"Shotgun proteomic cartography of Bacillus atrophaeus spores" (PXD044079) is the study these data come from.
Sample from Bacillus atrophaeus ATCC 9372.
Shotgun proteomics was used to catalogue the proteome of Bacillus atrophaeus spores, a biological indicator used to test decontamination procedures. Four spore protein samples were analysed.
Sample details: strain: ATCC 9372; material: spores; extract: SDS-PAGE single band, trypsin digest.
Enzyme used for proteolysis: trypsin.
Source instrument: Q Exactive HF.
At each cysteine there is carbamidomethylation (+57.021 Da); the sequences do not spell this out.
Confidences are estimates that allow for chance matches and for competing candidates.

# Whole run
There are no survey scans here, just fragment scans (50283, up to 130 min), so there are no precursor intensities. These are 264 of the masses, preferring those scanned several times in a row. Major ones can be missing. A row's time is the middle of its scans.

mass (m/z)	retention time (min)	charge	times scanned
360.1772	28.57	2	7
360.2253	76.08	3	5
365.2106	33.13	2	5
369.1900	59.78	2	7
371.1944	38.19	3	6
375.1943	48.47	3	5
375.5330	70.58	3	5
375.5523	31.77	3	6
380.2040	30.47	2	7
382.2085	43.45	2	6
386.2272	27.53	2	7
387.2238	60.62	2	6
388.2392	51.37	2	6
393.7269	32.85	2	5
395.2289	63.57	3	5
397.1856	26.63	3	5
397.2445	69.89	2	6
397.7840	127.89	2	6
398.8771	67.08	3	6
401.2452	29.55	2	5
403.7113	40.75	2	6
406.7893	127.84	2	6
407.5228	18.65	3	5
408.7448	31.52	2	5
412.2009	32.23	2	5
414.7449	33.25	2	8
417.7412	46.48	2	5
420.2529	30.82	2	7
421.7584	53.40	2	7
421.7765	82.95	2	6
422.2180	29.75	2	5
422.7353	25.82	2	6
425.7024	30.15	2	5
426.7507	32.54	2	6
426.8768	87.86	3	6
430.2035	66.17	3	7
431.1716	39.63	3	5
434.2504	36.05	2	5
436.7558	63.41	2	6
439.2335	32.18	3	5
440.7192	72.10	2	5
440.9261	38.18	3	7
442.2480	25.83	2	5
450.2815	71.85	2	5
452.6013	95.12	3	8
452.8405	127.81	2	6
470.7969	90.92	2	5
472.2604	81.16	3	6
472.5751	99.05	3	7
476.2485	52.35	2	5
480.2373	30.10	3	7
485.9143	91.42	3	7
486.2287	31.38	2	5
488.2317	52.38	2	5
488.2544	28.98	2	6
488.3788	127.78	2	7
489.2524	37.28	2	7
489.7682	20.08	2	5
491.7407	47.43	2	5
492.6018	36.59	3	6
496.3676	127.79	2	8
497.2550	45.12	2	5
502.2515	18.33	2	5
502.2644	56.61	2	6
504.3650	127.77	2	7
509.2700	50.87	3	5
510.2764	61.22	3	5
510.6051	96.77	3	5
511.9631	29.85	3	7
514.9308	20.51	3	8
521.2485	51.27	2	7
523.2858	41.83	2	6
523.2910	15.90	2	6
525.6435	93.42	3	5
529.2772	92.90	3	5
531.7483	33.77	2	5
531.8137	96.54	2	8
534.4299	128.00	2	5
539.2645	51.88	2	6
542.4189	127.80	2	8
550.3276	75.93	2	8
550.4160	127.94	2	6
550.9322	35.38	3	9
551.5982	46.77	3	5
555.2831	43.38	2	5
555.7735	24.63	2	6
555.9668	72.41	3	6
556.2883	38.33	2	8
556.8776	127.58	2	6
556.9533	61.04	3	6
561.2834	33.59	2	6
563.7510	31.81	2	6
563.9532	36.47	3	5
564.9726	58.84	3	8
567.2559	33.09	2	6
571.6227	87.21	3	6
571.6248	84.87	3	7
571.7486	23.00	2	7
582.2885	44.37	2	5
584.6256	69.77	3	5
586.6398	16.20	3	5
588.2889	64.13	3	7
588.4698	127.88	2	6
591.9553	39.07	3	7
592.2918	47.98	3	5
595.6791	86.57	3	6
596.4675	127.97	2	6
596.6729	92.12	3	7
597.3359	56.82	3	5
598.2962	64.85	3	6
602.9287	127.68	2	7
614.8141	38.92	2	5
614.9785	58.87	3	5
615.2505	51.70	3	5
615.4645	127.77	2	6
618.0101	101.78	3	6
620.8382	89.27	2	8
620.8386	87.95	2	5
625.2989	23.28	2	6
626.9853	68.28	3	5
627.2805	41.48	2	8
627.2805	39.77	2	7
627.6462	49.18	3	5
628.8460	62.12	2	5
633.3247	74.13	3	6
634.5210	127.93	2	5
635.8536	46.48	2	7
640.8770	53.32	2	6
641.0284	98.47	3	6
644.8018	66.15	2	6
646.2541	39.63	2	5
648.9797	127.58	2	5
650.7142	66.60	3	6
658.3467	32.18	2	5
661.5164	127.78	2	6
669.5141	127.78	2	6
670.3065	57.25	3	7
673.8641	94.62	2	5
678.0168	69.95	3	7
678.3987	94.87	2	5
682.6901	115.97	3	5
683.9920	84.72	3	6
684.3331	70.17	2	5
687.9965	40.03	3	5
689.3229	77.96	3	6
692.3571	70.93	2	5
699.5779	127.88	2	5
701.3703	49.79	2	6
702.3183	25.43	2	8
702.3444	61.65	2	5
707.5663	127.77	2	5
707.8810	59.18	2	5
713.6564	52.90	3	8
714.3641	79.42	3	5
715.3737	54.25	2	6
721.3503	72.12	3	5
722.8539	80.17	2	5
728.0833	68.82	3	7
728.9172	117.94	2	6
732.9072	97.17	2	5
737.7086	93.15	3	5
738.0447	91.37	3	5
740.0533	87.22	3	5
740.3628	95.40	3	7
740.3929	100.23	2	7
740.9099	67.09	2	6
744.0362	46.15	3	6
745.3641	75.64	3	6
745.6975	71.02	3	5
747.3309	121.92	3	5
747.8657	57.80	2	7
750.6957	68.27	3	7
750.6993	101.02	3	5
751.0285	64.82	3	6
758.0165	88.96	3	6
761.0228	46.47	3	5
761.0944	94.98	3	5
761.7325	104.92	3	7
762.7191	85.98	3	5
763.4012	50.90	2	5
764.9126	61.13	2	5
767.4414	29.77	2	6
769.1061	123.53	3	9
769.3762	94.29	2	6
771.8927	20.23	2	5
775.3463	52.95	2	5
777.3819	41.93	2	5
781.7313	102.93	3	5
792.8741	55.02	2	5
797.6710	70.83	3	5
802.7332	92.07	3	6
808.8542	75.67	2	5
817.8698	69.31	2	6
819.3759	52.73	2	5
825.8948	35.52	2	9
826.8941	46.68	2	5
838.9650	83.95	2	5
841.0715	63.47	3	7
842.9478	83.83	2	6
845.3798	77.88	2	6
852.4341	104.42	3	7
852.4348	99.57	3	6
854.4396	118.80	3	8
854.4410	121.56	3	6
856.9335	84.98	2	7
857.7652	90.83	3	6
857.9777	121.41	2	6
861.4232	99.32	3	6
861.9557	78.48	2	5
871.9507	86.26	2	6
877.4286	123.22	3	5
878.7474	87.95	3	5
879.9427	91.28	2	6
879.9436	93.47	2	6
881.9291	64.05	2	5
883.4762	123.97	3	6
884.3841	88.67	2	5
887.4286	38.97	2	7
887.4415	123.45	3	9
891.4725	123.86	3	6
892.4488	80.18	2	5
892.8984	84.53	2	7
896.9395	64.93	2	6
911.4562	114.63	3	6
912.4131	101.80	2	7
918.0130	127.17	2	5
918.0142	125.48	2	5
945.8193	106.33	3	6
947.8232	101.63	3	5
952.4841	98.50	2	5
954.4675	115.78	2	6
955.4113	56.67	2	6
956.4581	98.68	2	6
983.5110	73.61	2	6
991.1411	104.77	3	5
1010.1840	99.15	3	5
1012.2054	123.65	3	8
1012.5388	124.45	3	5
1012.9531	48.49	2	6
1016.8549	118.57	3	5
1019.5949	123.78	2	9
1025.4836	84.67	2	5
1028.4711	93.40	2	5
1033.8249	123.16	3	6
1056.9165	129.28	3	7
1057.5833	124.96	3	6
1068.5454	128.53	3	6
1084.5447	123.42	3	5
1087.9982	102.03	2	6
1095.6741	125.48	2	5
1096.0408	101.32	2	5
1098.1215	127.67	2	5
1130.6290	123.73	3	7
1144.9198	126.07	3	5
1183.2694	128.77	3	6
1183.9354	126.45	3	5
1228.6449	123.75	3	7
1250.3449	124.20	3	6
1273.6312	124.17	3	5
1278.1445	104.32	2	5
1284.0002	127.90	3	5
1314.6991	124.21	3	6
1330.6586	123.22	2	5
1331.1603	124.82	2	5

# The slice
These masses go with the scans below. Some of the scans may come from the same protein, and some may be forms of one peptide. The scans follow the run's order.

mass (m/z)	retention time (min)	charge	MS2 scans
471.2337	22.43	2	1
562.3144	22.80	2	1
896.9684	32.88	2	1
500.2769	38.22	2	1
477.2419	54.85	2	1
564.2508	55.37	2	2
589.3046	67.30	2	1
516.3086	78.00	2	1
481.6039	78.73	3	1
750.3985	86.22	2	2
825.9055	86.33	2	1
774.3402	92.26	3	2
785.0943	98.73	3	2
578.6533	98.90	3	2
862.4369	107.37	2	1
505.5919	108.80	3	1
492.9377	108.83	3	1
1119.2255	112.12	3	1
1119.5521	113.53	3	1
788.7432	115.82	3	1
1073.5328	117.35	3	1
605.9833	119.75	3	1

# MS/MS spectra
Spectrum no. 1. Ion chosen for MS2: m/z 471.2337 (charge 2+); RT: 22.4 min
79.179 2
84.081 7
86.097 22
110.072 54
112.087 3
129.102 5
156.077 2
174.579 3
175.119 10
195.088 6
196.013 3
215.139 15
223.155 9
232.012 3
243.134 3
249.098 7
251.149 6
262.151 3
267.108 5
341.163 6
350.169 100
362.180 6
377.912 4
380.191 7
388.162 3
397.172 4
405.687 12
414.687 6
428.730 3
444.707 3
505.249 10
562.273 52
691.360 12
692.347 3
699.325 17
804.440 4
Annotated peaks:
175.119  y1
262.151  y2
505.249  y4
562.273  y5
699.325  y6
350.169  y6++
414.687  y7++
243.134  b2
380.191  b3
341.163  y6-H2O++
405.687  y7-H2O++
362.180  b3-H2O
215.139  a2
195.088  int HG
249.098  int EH-H2O
267.108  int EH
388.162  int GGWS
86.097  immonium L/I
110.072  immonium H
112.087  immonium R-NH3
Leading candidate: LEHGGWSR, probability 0.99
From: OxdC1 (BATR1942_09125, A0ABM5LXZ9)

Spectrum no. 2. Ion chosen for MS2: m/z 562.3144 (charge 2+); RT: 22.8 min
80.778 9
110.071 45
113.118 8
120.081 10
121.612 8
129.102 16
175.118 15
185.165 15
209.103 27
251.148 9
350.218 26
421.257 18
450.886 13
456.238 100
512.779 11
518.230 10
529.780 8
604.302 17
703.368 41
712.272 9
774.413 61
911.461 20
Annotated peaks:
175.118  y1
604.302  y5
703.368  y6
774.413  y7
911.461  y8
456.238  y8++
512.779  y9++
350.218  b3
421.257  b4
185.165  a2
209.103  int HA
251.148  int LH
110.071  immonium H
Leading candidate: VLHAVQTAER, probability 0.99
From: Recombination factor protein RarA (BATR1942_11490, A0ABM5LZA5)

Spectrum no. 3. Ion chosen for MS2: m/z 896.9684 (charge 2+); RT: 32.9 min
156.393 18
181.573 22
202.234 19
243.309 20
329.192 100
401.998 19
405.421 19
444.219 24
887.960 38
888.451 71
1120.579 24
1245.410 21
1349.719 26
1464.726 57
Annotated peaks:
329.192  y3
444.219  y4
1349.719  b13
1464.726  b14
887.960  prec-H2O++
888.451  prec-NH3++
Leading candidate: IPQPIRGDKGATDDGPR, probability 0.60
From: OxdC1 (BATR1942_09125, A0ABM5LXZ9), if the peptide is right

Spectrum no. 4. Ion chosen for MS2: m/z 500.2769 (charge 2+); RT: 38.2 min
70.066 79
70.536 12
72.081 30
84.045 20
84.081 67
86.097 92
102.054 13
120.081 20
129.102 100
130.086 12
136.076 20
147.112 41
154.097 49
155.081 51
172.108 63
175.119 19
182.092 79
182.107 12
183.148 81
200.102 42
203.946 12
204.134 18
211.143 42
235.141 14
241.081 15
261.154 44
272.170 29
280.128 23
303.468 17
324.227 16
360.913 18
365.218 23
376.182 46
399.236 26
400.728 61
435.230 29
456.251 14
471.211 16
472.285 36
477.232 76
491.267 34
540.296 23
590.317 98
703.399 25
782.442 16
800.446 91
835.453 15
Annotated peaks:
147.112  y1
204.134  y2
261.154  y3
376.182  y4
477.232  y5
590.317  y6
703.399  y7
800.446  y8
400.728  y8++
200.102  b2
129.102  y1-H2O
130.086  y1-NH3
782.442  y8-H2O
182.092  b2-H2O
280.128  b3-NH3
172.108  a2
491.267  prec-H2O++
183.148  int PI-CO
211.143  int PI
324.227  int PII
70.066  immonium P
84.045  immonium Q-NH3
84.081  immonium K-NH3
86.097  immonium L/I
Leading candidate: QAPIITN[Deamidated]GGK, probability 0.99
From: OxdC1 (BATR1942_09125, A0ABM5LXZ9)

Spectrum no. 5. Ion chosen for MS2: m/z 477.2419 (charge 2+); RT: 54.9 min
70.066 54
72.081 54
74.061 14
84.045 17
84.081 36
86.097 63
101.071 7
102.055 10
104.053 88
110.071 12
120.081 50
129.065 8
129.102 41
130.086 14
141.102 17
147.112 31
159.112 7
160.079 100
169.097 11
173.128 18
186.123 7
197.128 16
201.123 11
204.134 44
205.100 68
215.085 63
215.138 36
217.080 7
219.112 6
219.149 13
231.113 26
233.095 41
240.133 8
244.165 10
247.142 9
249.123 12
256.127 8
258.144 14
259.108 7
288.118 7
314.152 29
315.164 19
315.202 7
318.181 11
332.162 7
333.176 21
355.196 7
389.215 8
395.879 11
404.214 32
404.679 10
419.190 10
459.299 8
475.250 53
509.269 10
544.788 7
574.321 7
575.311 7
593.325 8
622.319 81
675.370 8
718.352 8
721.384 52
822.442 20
Annotated peaks:
147.112  y1
204.134  y2
333.176  y3
404.214  y4
475.250  y5
622.319  y6
721.384  y7
822.442  y8
233.095  b2
332.162  b3
129.102  y1-H2O
130.086  y1-NH3
186.123  y2-H2O
315.164  y3-H2O
215.085  b2-H2O
314.152  b3-H2O
205.100  a2
173.128  int TV-CO
201.123  int TV
219.112  int FA
219.149  int VF-CO
247.142  int VF
318.181  int VFA
389.215  int VFAA
419.190  int FAAE
72.081  immonium V
74.061  immonium T
84.045  immonium E-H2O
84.081  immonium K-NH3
102.055  immonium E
104.053  immonium M
120.081  immonium F
Leading candidate: MTVFAAEGK, probability 0.99
From: OxdC1 (BATR1942_09125, A0ABM5LXZ9)

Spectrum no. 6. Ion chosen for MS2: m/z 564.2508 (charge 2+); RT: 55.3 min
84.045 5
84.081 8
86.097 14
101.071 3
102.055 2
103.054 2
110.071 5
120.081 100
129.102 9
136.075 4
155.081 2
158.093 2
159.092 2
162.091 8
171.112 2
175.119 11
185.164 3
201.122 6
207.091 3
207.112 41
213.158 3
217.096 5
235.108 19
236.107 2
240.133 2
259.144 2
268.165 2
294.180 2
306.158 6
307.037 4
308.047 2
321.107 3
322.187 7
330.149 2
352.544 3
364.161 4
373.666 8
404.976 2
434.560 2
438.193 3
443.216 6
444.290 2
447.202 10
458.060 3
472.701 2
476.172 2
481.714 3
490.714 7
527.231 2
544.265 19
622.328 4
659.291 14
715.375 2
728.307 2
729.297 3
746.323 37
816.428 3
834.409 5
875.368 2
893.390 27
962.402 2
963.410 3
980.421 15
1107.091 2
Annotated peaks:
175.119  y1
306.158  y2
443.216  y3
544.265  y4
659.291  y5
330.149  y5++
746.323  y6
373.666  y6++
893.390  y7
447.202  y7++
980.421  y8
490.714  y8++
235.108  b2
158.093  y1-NH3
728.307  y6-H2O
729.297  y6-NH3
438.193  y7-H2O++
481.714  y8-H2O++
217.096  b2-H2O
364.161  b3-H2O
207.112  a2
110.071  immonium H
120.081  immonium F
Leading candidate: FSFSDTHMR, probability 0.99
From: OxdC1 (BATR1942_09125, A0ABM5LXZ9)

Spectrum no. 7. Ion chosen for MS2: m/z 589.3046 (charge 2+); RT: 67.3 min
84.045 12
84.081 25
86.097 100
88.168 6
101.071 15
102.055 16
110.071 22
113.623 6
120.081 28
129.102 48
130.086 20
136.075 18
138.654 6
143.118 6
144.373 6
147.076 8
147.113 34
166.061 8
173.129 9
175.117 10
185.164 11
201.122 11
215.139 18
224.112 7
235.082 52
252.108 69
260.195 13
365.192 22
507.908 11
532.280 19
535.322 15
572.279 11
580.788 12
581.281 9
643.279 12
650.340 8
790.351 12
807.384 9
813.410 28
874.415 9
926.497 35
Annotated peaks:
147.113  y1
260.195  y2
535.322  y4
650.340  y5
813.410  y6
926.497  y7
532.280  y8++
252.108  b2
365.192  b3
643.279  b5
790.351  b6
129.102  y1-H2O
130.086  y1-NH3
235.082  b2-NH3
224.112  a2
580.788  prec-NH3++
84.045  immonium Q-NH3
84.081  immonium K-NH3
86.097  immonium L/I
101.071  immonium Q
110.071  immonium H
120.081  immonium F
136.075  immonium Y
Leading candidate: NHLYDFQLK, probability 0.99
From: Hydrolase (BATR1942_12780, A0ABM5M017)

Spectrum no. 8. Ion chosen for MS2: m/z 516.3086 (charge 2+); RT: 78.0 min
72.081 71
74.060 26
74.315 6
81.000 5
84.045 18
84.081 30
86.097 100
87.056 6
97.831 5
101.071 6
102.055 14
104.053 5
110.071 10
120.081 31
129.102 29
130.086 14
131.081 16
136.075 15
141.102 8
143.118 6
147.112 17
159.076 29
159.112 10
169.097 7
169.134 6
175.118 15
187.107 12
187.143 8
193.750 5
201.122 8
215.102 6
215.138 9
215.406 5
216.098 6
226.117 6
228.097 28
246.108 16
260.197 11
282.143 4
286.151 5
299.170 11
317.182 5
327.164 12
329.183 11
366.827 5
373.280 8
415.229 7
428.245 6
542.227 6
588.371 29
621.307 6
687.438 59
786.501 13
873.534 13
Annotated peaks:
147.112  y1
260.197  y2
373.280  y3
588.371  y5
687.438  y6
786.501  y7
873.534  y8
159.076  b2
246.108  b3
129.102  y1-H2O
130.086  y1-NH3
228.097  b3-H2O
327.164  b4-H2O
74.060  a1
131.081  a2
159.112  int SV-CO
169.097  int SV-H2O
187.107  int SV
216.098  int SQ
329.183  int SQL
72.081  immonium V
84.045  immonium Q-NH3
84.081  immonium K-NH3
86.097  immonium L/I
101.071  immonium Q
Leading candidate: TGSVVSQLLK, probability 0.99
From: Hydrolase (BATR1942_12780, A0ABM5M017)

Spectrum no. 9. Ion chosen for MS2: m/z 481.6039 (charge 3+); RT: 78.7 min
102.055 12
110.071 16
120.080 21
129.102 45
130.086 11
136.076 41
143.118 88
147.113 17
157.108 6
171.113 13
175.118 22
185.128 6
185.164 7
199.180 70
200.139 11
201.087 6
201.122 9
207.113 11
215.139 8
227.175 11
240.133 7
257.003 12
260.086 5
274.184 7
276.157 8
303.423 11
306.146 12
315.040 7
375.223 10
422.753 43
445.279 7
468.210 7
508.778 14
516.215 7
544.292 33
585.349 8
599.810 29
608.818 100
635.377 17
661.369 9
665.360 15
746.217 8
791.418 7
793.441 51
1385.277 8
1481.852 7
Annotated peaks:
175.118  y1
422.753  y7++
508.778  y9++
544.292  y10++
608.818  y11++
665.360  y12++
227.175  b2
157.108  y1-H2O
585.349  y5-NH3
599.810  y11-H2O++
199.180  a2
102.055  immonium E
Leading candidate: LIEAGDLESIARR, probability 0.99
From: Recombination factor protein RarA (BATR1942_11490, A0ABM5LZA5)

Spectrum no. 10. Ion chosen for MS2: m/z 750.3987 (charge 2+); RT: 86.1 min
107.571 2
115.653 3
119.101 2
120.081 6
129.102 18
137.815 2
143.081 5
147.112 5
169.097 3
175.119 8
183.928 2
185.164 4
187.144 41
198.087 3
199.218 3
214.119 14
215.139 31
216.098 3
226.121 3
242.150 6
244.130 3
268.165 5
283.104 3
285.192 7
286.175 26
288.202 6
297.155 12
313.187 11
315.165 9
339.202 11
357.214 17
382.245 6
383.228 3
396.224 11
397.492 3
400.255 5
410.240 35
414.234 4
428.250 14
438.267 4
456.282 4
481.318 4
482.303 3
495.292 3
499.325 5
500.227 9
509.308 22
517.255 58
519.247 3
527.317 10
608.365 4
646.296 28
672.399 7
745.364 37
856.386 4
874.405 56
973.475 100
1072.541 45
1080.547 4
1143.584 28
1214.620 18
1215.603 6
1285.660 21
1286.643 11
Annotated peaks:
175.119  y1
517.255  y5
646.296  y6
745.364  y7
874.405  y8
973.475  y9
1072.541  y10
1143.584  y11
1214.620  y12
1285.660  y13
215.139  b2
286.175  b3
357.214  b4
428.250  b5
527.317  b6
500.227  y5-NH3
856.386  y8-H2O
268.165  b3-H2O
339.202  b4-H2O
410.240  b5-H2O
509.308  b6-H2O
187.144  a2
400.255  a5
499.325  a6
143.081  int AA
214.119  int AAA
242.150  int AAV
313.187  int AAAV
Leading candidate: TIAAAVVEVEPGGMR, probability 0.99
From: OxdC1 (BATR1942_09125, A0ABM5LXZ9)

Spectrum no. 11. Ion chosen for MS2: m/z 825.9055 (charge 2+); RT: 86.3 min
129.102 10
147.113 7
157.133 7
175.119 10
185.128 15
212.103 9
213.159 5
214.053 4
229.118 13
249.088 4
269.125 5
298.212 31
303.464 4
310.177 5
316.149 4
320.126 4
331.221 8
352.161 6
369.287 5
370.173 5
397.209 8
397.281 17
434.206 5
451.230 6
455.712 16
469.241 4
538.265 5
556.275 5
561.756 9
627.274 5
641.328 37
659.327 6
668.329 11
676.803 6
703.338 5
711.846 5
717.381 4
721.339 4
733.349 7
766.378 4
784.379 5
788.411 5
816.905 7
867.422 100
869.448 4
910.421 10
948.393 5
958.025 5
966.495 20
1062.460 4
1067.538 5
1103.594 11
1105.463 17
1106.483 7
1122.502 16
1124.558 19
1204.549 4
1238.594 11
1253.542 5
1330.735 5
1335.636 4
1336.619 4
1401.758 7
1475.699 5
Annotated peaks:
147.113  y1
310.177  y2
397.209  y3
641.328  y5
867.422  y7
966.495  y8
1067.538  y9
1124.558  y10
1238.594  y11
668.329  y12++
711.846  y13++
229.118  b2
316.149  b3
784.379  b8
129.102  y1-H2O
659.327  y12-H2O++
703.338  y13-NH3++
766.378  b8-H2O
816.905  prec-H2O++
212.103  int PN
269.125  int PNG
370.173  int PNGT
469.241  int PNGTV
Leading candidate: IDSPNGTVPEPFSYK, probability 0.99
From: OxdC1 (BATR1942_09125, A0ABM5LXZ9)
Looks chimeric with: TM[Oxidation]AGGITTIAGEAIAEK (2+, m/z 825.42): b2 249.088, b3 320.126, y8 788.411, y11 1103.594, y15 1401.758

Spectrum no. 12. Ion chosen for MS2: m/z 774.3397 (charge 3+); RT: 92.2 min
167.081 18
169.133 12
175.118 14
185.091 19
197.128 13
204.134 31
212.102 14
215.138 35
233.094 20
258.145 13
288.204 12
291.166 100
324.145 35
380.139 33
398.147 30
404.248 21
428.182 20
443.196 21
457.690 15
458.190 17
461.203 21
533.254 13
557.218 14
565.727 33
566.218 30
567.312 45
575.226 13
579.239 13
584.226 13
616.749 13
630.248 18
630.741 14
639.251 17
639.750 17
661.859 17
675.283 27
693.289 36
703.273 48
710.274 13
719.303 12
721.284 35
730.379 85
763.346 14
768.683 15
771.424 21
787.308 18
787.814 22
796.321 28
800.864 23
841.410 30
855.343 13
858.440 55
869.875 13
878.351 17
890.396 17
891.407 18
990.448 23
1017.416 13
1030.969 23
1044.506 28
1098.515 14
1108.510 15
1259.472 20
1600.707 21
Annotated peaks:
204.134  y2
291.166  y3
404.248  y4
567.312  y5
730.379  y6
858.440  y7
1044.506  y8
1600.707  y13
800.864  y13++
1030.969  y16++
398.147  b3
584.226  b4
721.284  b5
639.251  b10++
796.321  b12++
841.410  y7-NH3
380.139  b3-H2O
566.218  b4-H2O
703.273  b5-H2O
457.690  b7-H2O++
565.727  b9-H2O++
1259.472  b10-H2O
630.248  b10-H2O++
630.741  b10-NH3++
787.308  b12-H2O++
787.814  b12-NH3++
233.094  a2
693.289  a5
212.102  int PN
258.145  int ISG
324.145  int HW
461.203  int HWH
557.218  int PNTDE
458.190  b7-H2O++ 13C
639.750  b10++ 13C
Leading candidate: EMHWHPNTDEWQYYISGK, probability 0.99
From: OxdC1 (BATR1942_09125, A0ABM5LXZ9)

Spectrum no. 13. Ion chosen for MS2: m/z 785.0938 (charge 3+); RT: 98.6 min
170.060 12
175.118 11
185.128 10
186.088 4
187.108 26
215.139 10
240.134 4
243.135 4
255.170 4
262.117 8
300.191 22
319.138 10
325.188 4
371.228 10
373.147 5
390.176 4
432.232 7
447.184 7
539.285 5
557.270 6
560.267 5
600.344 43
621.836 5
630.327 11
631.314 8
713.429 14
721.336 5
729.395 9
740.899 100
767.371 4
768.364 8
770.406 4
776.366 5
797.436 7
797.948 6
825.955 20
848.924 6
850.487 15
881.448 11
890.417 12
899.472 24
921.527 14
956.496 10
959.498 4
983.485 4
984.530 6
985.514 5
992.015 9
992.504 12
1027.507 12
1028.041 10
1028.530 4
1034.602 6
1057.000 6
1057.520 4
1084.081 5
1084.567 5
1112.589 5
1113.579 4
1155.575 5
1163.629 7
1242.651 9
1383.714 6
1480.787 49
Annotated peaks:
175.118  y1
600.344  y5
713.429  y6
850.487  y7
921.527  y8
1034.602  y9
1383.714  y12
1480.787  y13
740.899  y13++
797.436  y14++
825.955  y15++
899.472  y16++
956.496  y17++
992.015  y18++
1084.081  y20++
187.108  b2
300.191  b3
371.228  b4
539.285  b6-NH3
185.128  int LA
186.088  int AN
215.139  int EL-CO
243.135  int EL
262.117  int NF
319.138  int NFG
325.188  int GIPG
390.176  int ANFG
447.184  int PGYE
560.267  int PGYEL
Leading candidate: SVLAANFGIPGYELAHIPAKER, probability 0.99
From: OxdC1 (BATR1942_09125, A0ABM5LXZ9)

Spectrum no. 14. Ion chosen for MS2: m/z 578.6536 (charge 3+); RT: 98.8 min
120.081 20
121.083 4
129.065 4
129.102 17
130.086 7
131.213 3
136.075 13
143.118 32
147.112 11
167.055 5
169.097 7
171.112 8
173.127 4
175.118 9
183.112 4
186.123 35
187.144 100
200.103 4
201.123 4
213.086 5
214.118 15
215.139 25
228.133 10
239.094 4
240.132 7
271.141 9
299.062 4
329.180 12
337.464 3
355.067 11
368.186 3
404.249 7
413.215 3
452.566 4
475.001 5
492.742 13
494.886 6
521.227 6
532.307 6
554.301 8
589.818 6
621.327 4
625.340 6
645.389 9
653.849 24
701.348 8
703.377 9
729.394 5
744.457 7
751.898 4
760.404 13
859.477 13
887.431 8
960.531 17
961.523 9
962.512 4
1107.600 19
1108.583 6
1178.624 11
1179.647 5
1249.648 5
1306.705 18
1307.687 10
Annotated peaks:
147.112  y1
404.249  y3
532.307  y4
645.389  y5
744.457  y6
859.477  y7
960.531  y8
1107.600  y9
554.301  y9++
1178.624  y10
589.818  y10++
625.340  y11++
1306.705  y12
653.849  y12++
703.377  y13++
760.404  y14++
215.139  b2
329.180  b3
129.102  y1-H2O
130.086  y1-NH3
751.898  y14-NH3++
187.144  a2
129.065  int GA
186.123  int NV-CO
200.103  int GAA
214.118  int NV
228.133  int LN
271.141  int NVG
120.081  immonium F
121.083  immonium F 13C
Leading candidate: TLNVGAAFTDVLQKEK, probability 0.99
From: OxdC1 (BATR1942_09125, A0ABM5LXZ9)

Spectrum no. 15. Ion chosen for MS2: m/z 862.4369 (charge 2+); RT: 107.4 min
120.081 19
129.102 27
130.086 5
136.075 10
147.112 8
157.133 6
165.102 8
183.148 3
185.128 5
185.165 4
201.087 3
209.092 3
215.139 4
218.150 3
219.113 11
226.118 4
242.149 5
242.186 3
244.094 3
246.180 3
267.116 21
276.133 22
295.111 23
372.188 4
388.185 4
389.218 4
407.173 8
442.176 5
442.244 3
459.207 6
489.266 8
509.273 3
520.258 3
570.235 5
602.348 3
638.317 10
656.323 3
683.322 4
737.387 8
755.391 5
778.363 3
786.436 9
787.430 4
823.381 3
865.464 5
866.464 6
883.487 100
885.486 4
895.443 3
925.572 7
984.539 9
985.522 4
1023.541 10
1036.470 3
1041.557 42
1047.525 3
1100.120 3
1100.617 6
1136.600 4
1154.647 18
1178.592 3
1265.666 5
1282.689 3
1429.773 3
Annotated peaks:
147.112  y1
246.180  y2
489.266  y4
602.348  y5
786.436  y7
883.487  y8
442.244  y8++
984.539  y9
1041.557  y10
1154.647  y11
1282.689  y12
1429.773  y13
295.111  b2
442.176  b3
570.235  b4
683.322  b5
129.102  y1-H2O
130.086  y1-NH3
865.464  y8-H2O
866.464  y8-NH3
1023.541  y10-H2O
1265.666  y12-NH3
823.381  b7-H2O
267.116  a2
242.149  int QL
244.094  int NE
276.133  int FQ
389.218  int FQL
407.173  int MFQ
509.273  int PPSIN
520.258  int MFQL
638.317  int PPSINE
120.081  immonium F
136.075  immonium Y
Leading candidate: YMFQLGTPPSINEVK, probability 0.99
From: OxdC1 (BATR1942_09125, A0ABM5LXZ9)

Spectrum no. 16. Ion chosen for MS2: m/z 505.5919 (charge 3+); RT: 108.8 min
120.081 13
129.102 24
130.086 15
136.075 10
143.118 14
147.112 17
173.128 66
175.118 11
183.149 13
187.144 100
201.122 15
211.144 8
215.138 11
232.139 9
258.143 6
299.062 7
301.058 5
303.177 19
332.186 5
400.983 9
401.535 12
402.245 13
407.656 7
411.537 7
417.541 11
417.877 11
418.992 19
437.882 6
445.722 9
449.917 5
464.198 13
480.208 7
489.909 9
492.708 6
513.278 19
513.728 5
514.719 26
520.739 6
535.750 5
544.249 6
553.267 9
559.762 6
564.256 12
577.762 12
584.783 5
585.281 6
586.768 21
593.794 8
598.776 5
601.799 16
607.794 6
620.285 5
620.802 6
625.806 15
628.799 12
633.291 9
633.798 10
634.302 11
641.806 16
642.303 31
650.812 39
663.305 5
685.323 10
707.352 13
Annotated peaks:
147.112  y1
593.794  y11++
650.812  y12++
707.352  y13++
215.138  b2
129.102  y1-H2O
130.086  y1-NH3
258.143  y2-NH3
535.750  y10-NH3++
584.783  y11-H2O++
585.281  y11-NH3++
641.806  y12-H2O++
642.303  y12-NH3++
187.144  a2
120.081  immonium F
Leading candidate: TLNVGAAFTDVLQK plus a potassium ion in place of a proton (+37.956 Da), site not determined, probability 0.35
From: OxdC1 (BATR1942_09125, A0ABM5LXZ9), if the peptide is right

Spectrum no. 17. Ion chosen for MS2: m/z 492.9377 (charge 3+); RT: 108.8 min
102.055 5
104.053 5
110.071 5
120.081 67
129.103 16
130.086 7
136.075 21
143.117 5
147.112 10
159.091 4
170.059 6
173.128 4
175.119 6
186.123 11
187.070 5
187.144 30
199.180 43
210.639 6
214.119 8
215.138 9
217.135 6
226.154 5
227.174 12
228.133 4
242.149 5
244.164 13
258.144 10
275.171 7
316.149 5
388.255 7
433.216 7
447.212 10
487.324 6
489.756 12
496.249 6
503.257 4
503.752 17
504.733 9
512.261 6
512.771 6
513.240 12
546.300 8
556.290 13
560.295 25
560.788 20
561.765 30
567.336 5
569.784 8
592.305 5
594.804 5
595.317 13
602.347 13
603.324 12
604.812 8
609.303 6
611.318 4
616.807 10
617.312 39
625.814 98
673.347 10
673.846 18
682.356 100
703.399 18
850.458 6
Compared with scan 14, this peptide measures about 257.15 Da lighter. Recurring here: scan 14's b2 and y1. Moved by the same mass: that scan's y8 to 703.399 (y6 here), y9 to 850.458 (y7 here).
Annotated peaks:
147.112  y1
275.171  y2
388.255  y3
487.324  y4
244.164  y4++
602.347  y5
703.399  y6
850.458  y7
215.138  b2
129.103  y1-H2O
130.086  y1-NH3
258.144  y2-NH3
187.144  a2
228.133  int VGA
316.149  int TDV
120.081  immonium F
Leading candidate: TLNVGAAFTDVLQK, probability 0.90
From: OxdC1 (BATR1942_09125, A0ABM5LXZ9)

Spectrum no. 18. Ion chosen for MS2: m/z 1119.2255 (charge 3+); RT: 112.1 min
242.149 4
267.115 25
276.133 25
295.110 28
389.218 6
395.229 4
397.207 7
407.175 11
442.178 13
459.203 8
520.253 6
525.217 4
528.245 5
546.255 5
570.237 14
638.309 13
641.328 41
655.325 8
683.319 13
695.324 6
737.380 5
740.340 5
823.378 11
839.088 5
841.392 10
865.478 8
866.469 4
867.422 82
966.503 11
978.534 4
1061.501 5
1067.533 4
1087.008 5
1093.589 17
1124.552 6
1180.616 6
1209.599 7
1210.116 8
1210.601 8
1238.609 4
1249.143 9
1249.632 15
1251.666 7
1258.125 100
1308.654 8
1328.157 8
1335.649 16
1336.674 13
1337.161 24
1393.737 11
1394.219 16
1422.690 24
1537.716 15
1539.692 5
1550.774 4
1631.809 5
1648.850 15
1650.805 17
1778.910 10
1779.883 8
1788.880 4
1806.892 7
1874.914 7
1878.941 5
Against scan 15, the neutral mass is about 1631.80 Da heavier. The peaks in common include scan 15's b2, b3, b4 and b5. Moved by the same mass, divided by the ion's charge: that scan's y1 to 1778.910 (y16 here), y8++ to 1258.125 (y23++ here).
Annotated peaks:
397.207  y3
641.328  y5
867.422  y7
966.503  y8
1067.533  y9
1124.552  y10
1238.609  y11
1335.649  y12
1422.690  y13
1537.716  y14
1650.805  y15
1778.910  y16
1209.599  y22++
1258.125  y23++
1308.654  y24++
1337.161  y25++
1393.737  y26++
295.110  b2
442.178  b3
570.237  b4
683.319  b5
740.340  b6
841.392  b7
1249.143  y23-H2O++
1249.632  y23-NH3++
1328.157  y25-H2O++
823.378  b7-H2O
267.115  a2
655.325  a5
242.149  int QL
276.133  int FQ
389.218  int FQL
395.229  int PPSI
407.175  int MFQ
638.309  int PPSINE
Leading candidate: YMFQLGTPPSINEVKIDSPNGTVPEPFSYK, probability 0.99
From: OxdC1 (BATR1942_09125, A0ABM5LXZ9)

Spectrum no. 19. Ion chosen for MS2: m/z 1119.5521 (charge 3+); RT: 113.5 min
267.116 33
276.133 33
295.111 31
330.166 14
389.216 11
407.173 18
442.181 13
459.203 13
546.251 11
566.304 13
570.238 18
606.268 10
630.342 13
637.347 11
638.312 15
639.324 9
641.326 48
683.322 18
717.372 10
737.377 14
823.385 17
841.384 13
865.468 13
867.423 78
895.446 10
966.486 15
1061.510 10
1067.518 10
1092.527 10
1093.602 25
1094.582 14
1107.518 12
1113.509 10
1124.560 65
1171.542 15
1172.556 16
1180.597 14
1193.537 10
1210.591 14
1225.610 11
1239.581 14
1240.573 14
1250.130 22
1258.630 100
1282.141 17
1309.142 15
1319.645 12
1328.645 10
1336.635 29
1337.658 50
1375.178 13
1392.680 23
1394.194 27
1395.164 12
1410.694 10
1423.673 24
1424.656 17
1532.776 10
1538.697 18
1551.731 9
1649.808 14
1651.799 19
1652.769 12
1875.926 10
Against scan 18, the neutral mass is about 0.98 Da heavier. The peaks in common include that scan's b3, b4, b5, b7, y5, y7, y8 and y10. Shifted by that mass: that scan's y11 to 1239.581, y12 to 1336.635, y13 to 1423.673, y14 to 1538.697, y15 to 1651.799.
Annotated peaks:
641.326  y5
867.423  y7
966.486  y8
1124.560  y10
1239.581  y11
1336.635  y12
1423.673  y13
1538.697  y14
1651.799  y15
1061.510  y19++
1258.630  y23++
1309.142  y24++
1337.658  y25++
1394.194  y26++
295.111  b2
442.181  b3
570.238  b4
683.322  b5
841.384  b7
1107.518  y10-NH3
1250.130  y23-NH3++
1328.645  y25-H2O++
823.385  b7-H2O
267.116  a2
276.133  int FQ
389.216  int FQL
407.173  int MFQ
638.312  int PPSINE
1240.573  y11 13C
Leading candidate: YMFQLGTPPSINEVKIDSPN[Deamidated]GTVPEPFSYK, probability 0.99
From: OxdC1 (BATR1942_09125, A0ABM5LXZ9)

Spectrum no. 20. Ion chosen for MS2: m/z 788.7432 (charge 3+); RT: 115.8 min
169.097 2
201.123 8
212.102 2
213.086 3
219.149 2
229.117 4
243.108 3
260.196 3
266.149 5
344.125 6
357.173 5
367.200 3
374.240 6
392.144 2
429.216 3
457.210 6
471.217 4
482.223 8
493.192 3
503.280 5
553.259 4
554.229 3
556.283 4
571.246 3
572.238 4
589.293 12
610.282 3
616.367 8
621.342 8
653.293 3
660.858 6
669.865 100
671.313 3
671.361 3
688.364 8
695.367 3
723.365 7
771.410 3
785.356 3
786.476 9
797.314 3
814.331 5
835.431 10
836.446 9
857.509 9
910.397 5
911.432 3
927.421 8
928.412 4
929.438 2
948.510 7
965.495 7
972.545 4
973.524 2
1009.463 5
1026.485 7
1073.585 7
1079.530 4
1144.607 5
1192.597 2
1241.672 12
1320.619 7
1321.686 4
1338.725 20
Annotated peaks:
260.196  y2
374.240  y3
503.280  y4
616.367  y5
786.476  y7
857.509  y8
972.545  y9
1073.585  y10
1144.607  y11
1241.672  y12
621.342  y12++
1338.725  y13
669.865  y13++
229.117  b2
357.173  b3
471.217  b4
814.331  b7
927.421  b8
1026.485  b9
1321.686  y13-NH3
660.858  y13-H2O++
797.314  b7-NH3
910.397  b8-NH3
1009.463  b9-NH3
201.123  a2
169.097  int PA
212.102  int NP
213.086  int PD
243.108  int QN
266.149  int PPA
344.125  int PDM
457.210  int PDML
482.223  int PPATD
553.259  int PPATDA
556.283  int PDMLV
Leading candidate: DLQNPDMLVPPATDAGIIENLK, probability 0.99
From: OxdC1 (BATR1942_09125, A0ABM5LXZ9)
Looks chimeric with: LAAEAGDTVTFEDVLFVGGDNVK (3+, m/z 789.73): y6 589.293, y7 688.364, y8 835.431, y9 948.510

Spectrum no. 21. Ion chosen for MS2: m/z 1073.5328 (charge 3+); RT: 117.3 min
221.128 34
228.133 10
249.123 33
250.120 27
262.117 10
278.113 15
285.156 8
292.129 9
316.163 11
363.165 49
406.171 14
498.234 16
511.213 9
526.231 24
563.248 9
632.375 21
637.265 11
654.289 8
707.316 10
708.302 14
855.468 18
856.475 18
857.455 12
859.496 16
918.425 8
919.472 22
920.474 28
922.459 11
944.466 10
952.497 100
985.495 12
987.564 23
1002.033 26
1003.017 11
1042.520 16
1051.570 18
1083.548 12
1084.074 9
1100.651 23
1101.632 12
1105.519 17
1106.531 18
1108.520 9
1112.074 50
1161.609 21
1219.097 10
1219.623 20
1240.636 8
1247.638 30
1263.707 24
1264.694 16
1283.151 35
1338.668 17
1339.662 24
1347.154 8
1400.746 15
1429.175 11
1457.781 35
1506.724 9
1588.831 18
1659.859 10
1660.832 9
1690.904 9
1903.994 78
Annotated peaks:
632.375  y6
859.496  y8
987.564  y9
1100.651  y10
1263.707  y11
1400.746  y12
1457.781  y13
1588.831  y14
1659.859  y15
1903.994  y17
952.497  y17++
1002.033  y18++
1083.548  y19++
1112.074  y20++
1161.609  y21++
1219.097  y22++
1247.638  y23++
1283.151  y24++
1347.154  y25++
249.123  b2
363.165  b3
526.231  b4
654.289  b5
1338.668  y25-NH3++
637.265  b5-NH3
707.316  b6-H2O
708.302  b6-NH3
221.128  a2
498.234  a4
228.133  int NI
250.120  int NY-CO
262.117  int FN
278.113  int NY
285.156  int NIG
292.129  int YQ
316.163  int PFA
406.171  int NYQ
Leading candidate: TFNYQAGDVGYVPFAMGHYIQNIGSTVLR, probability 0.99
From: OxdC1 (BATR1942_09125, A0ABM5LXZ9)

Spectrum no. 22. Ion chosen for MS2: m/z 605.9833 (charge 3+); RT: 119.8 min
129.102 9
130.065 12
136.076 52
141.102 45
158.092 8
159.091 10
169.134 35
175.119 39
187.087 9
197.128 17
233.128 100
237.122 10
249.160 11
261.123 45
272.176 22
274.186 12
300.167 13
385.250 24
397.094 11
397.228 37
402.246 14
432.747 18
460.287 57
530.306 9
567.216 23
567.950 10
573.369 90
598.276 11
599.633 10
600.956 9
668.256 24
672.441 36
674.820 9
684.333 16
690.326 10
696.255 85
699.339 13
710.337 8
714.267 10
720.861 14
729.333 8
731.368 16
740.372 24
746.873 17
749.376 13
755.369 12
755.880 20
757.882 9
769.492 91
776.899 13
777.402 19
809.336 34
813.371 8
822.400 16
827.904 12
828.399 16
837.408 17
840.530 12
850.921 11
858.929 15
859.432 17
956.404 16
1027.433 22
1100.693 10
Annotated peaks: none
Leading candidate: not identified

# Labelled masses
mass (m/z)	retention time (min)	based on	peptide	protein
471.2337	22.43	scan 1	LEHGGWSR	OxdC1 (A0ABM5LXZ9)
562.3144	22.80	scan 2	VLHAVQTAER	Recombination factor protein RarA (A0ABM5LZA5)
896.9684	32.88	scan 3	IPQPIRGDKGATDDGPR (uncertain)	OxdC1 (A0ABM5LXZ9), if the peptide is right
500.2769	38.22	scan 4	QAPIITN[Deamidated]GGK	OxdC1 (A0ABM5LXZ9)
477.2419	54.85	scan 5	MTVFAAEGK	OxdC1 (A0ABM5LXZ9)
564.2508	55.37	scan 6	FSFSDTHMR	OxdC1 (A0ABM5LXZ9)
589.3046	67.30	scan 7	NHLYDFQLK	Hydrolase (A0ABM5M017)
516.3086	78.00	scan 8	TGSVVSQLLK	Hydrolase (A0ABM5M017)
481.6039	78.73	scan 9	LIEAGDLESIARR	Recombination factor protein RarA (A0ABM5LZA5)
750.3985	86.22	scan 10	TIAAAVVEVEPGGMR	OxdC1 (A0ABM5LXZ9)
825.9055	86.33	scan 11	IDSPNGTVPEPFSYK	OxdC1 (A0ABM5LXZ9)
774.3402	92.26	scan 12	EMHWHPNTDEWQYYISGK	OxdC1 (A0ABM5LXZ9)
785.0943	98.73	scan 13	SVLAANFGIPGYELAHIPAKER	OxdC1 (A0ABM5LXZ9)
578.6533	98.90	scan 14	TLNVGAAFTDVLQKEK	OxdC1 (A0ABM5LXZ9)
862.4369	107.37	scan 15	YMFQLGTPPSINEVK	OxdC1 (A0ABM5LXZ9)
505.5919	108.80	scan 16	TLNVGAAFTDVLQK with a potassium ion in place of a proton (+37.956 Da); the site is not settled (only a guess)	OxdC1 (A0ABM5LXZ9), if the peptide is right
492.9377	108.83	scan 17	TLNVGAAFTDVLQK	OxdC1 (A0ABM5LXZ9)
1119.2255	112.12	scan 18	YMFQLGTPPSINEVKIDSPNGTVPEPFSYK	OxdC1 (A0ABM5LXZ9)
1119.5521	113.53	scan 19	YMFQLGTPPSINEVKIDSPN[Deamidated]GTVPEPFSYK	OxdC1 (A0ABM5LXZ9)
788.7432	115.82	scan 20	DLQNPDMLVPPATDAGIIENLK	OxdC1 (A0ABM5LXZ9)
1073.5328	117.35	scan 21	TFNYQAGDVGYVPFAMGHYIQNIGSTVLR	OxdC1 (A0ABM5LXZ9)
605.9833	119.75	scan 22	unassigned	-

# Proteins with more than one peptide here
- Scans 1, 4, 5, 6, 10, 11, 12, 13, 14, 15, 17, 18, 19, 20 and 21: 14 peptides of OxdC1 (BATR1942_09125, A0ABM5LXZ9). These scans cover residues 34-72, 184-235, 239-248, 262-294, 297-305, 308-336 and 366-381 of its 390 residues. Scans 3 and 16 may belong here too.
- Scans 2 and 9: 2 peptides of Recombination factor protein RarA (BATR1942_11490, A0ABM5LZA5). These scans cover residues 265-277 and 297-306 of its 422 residues.
- Scans 7 and 8: 2 peptides of Hydrolase (BATR1942_12780, A0ABM5M017). These scans cover residues 112-120 and 223-232 of its 309 residues.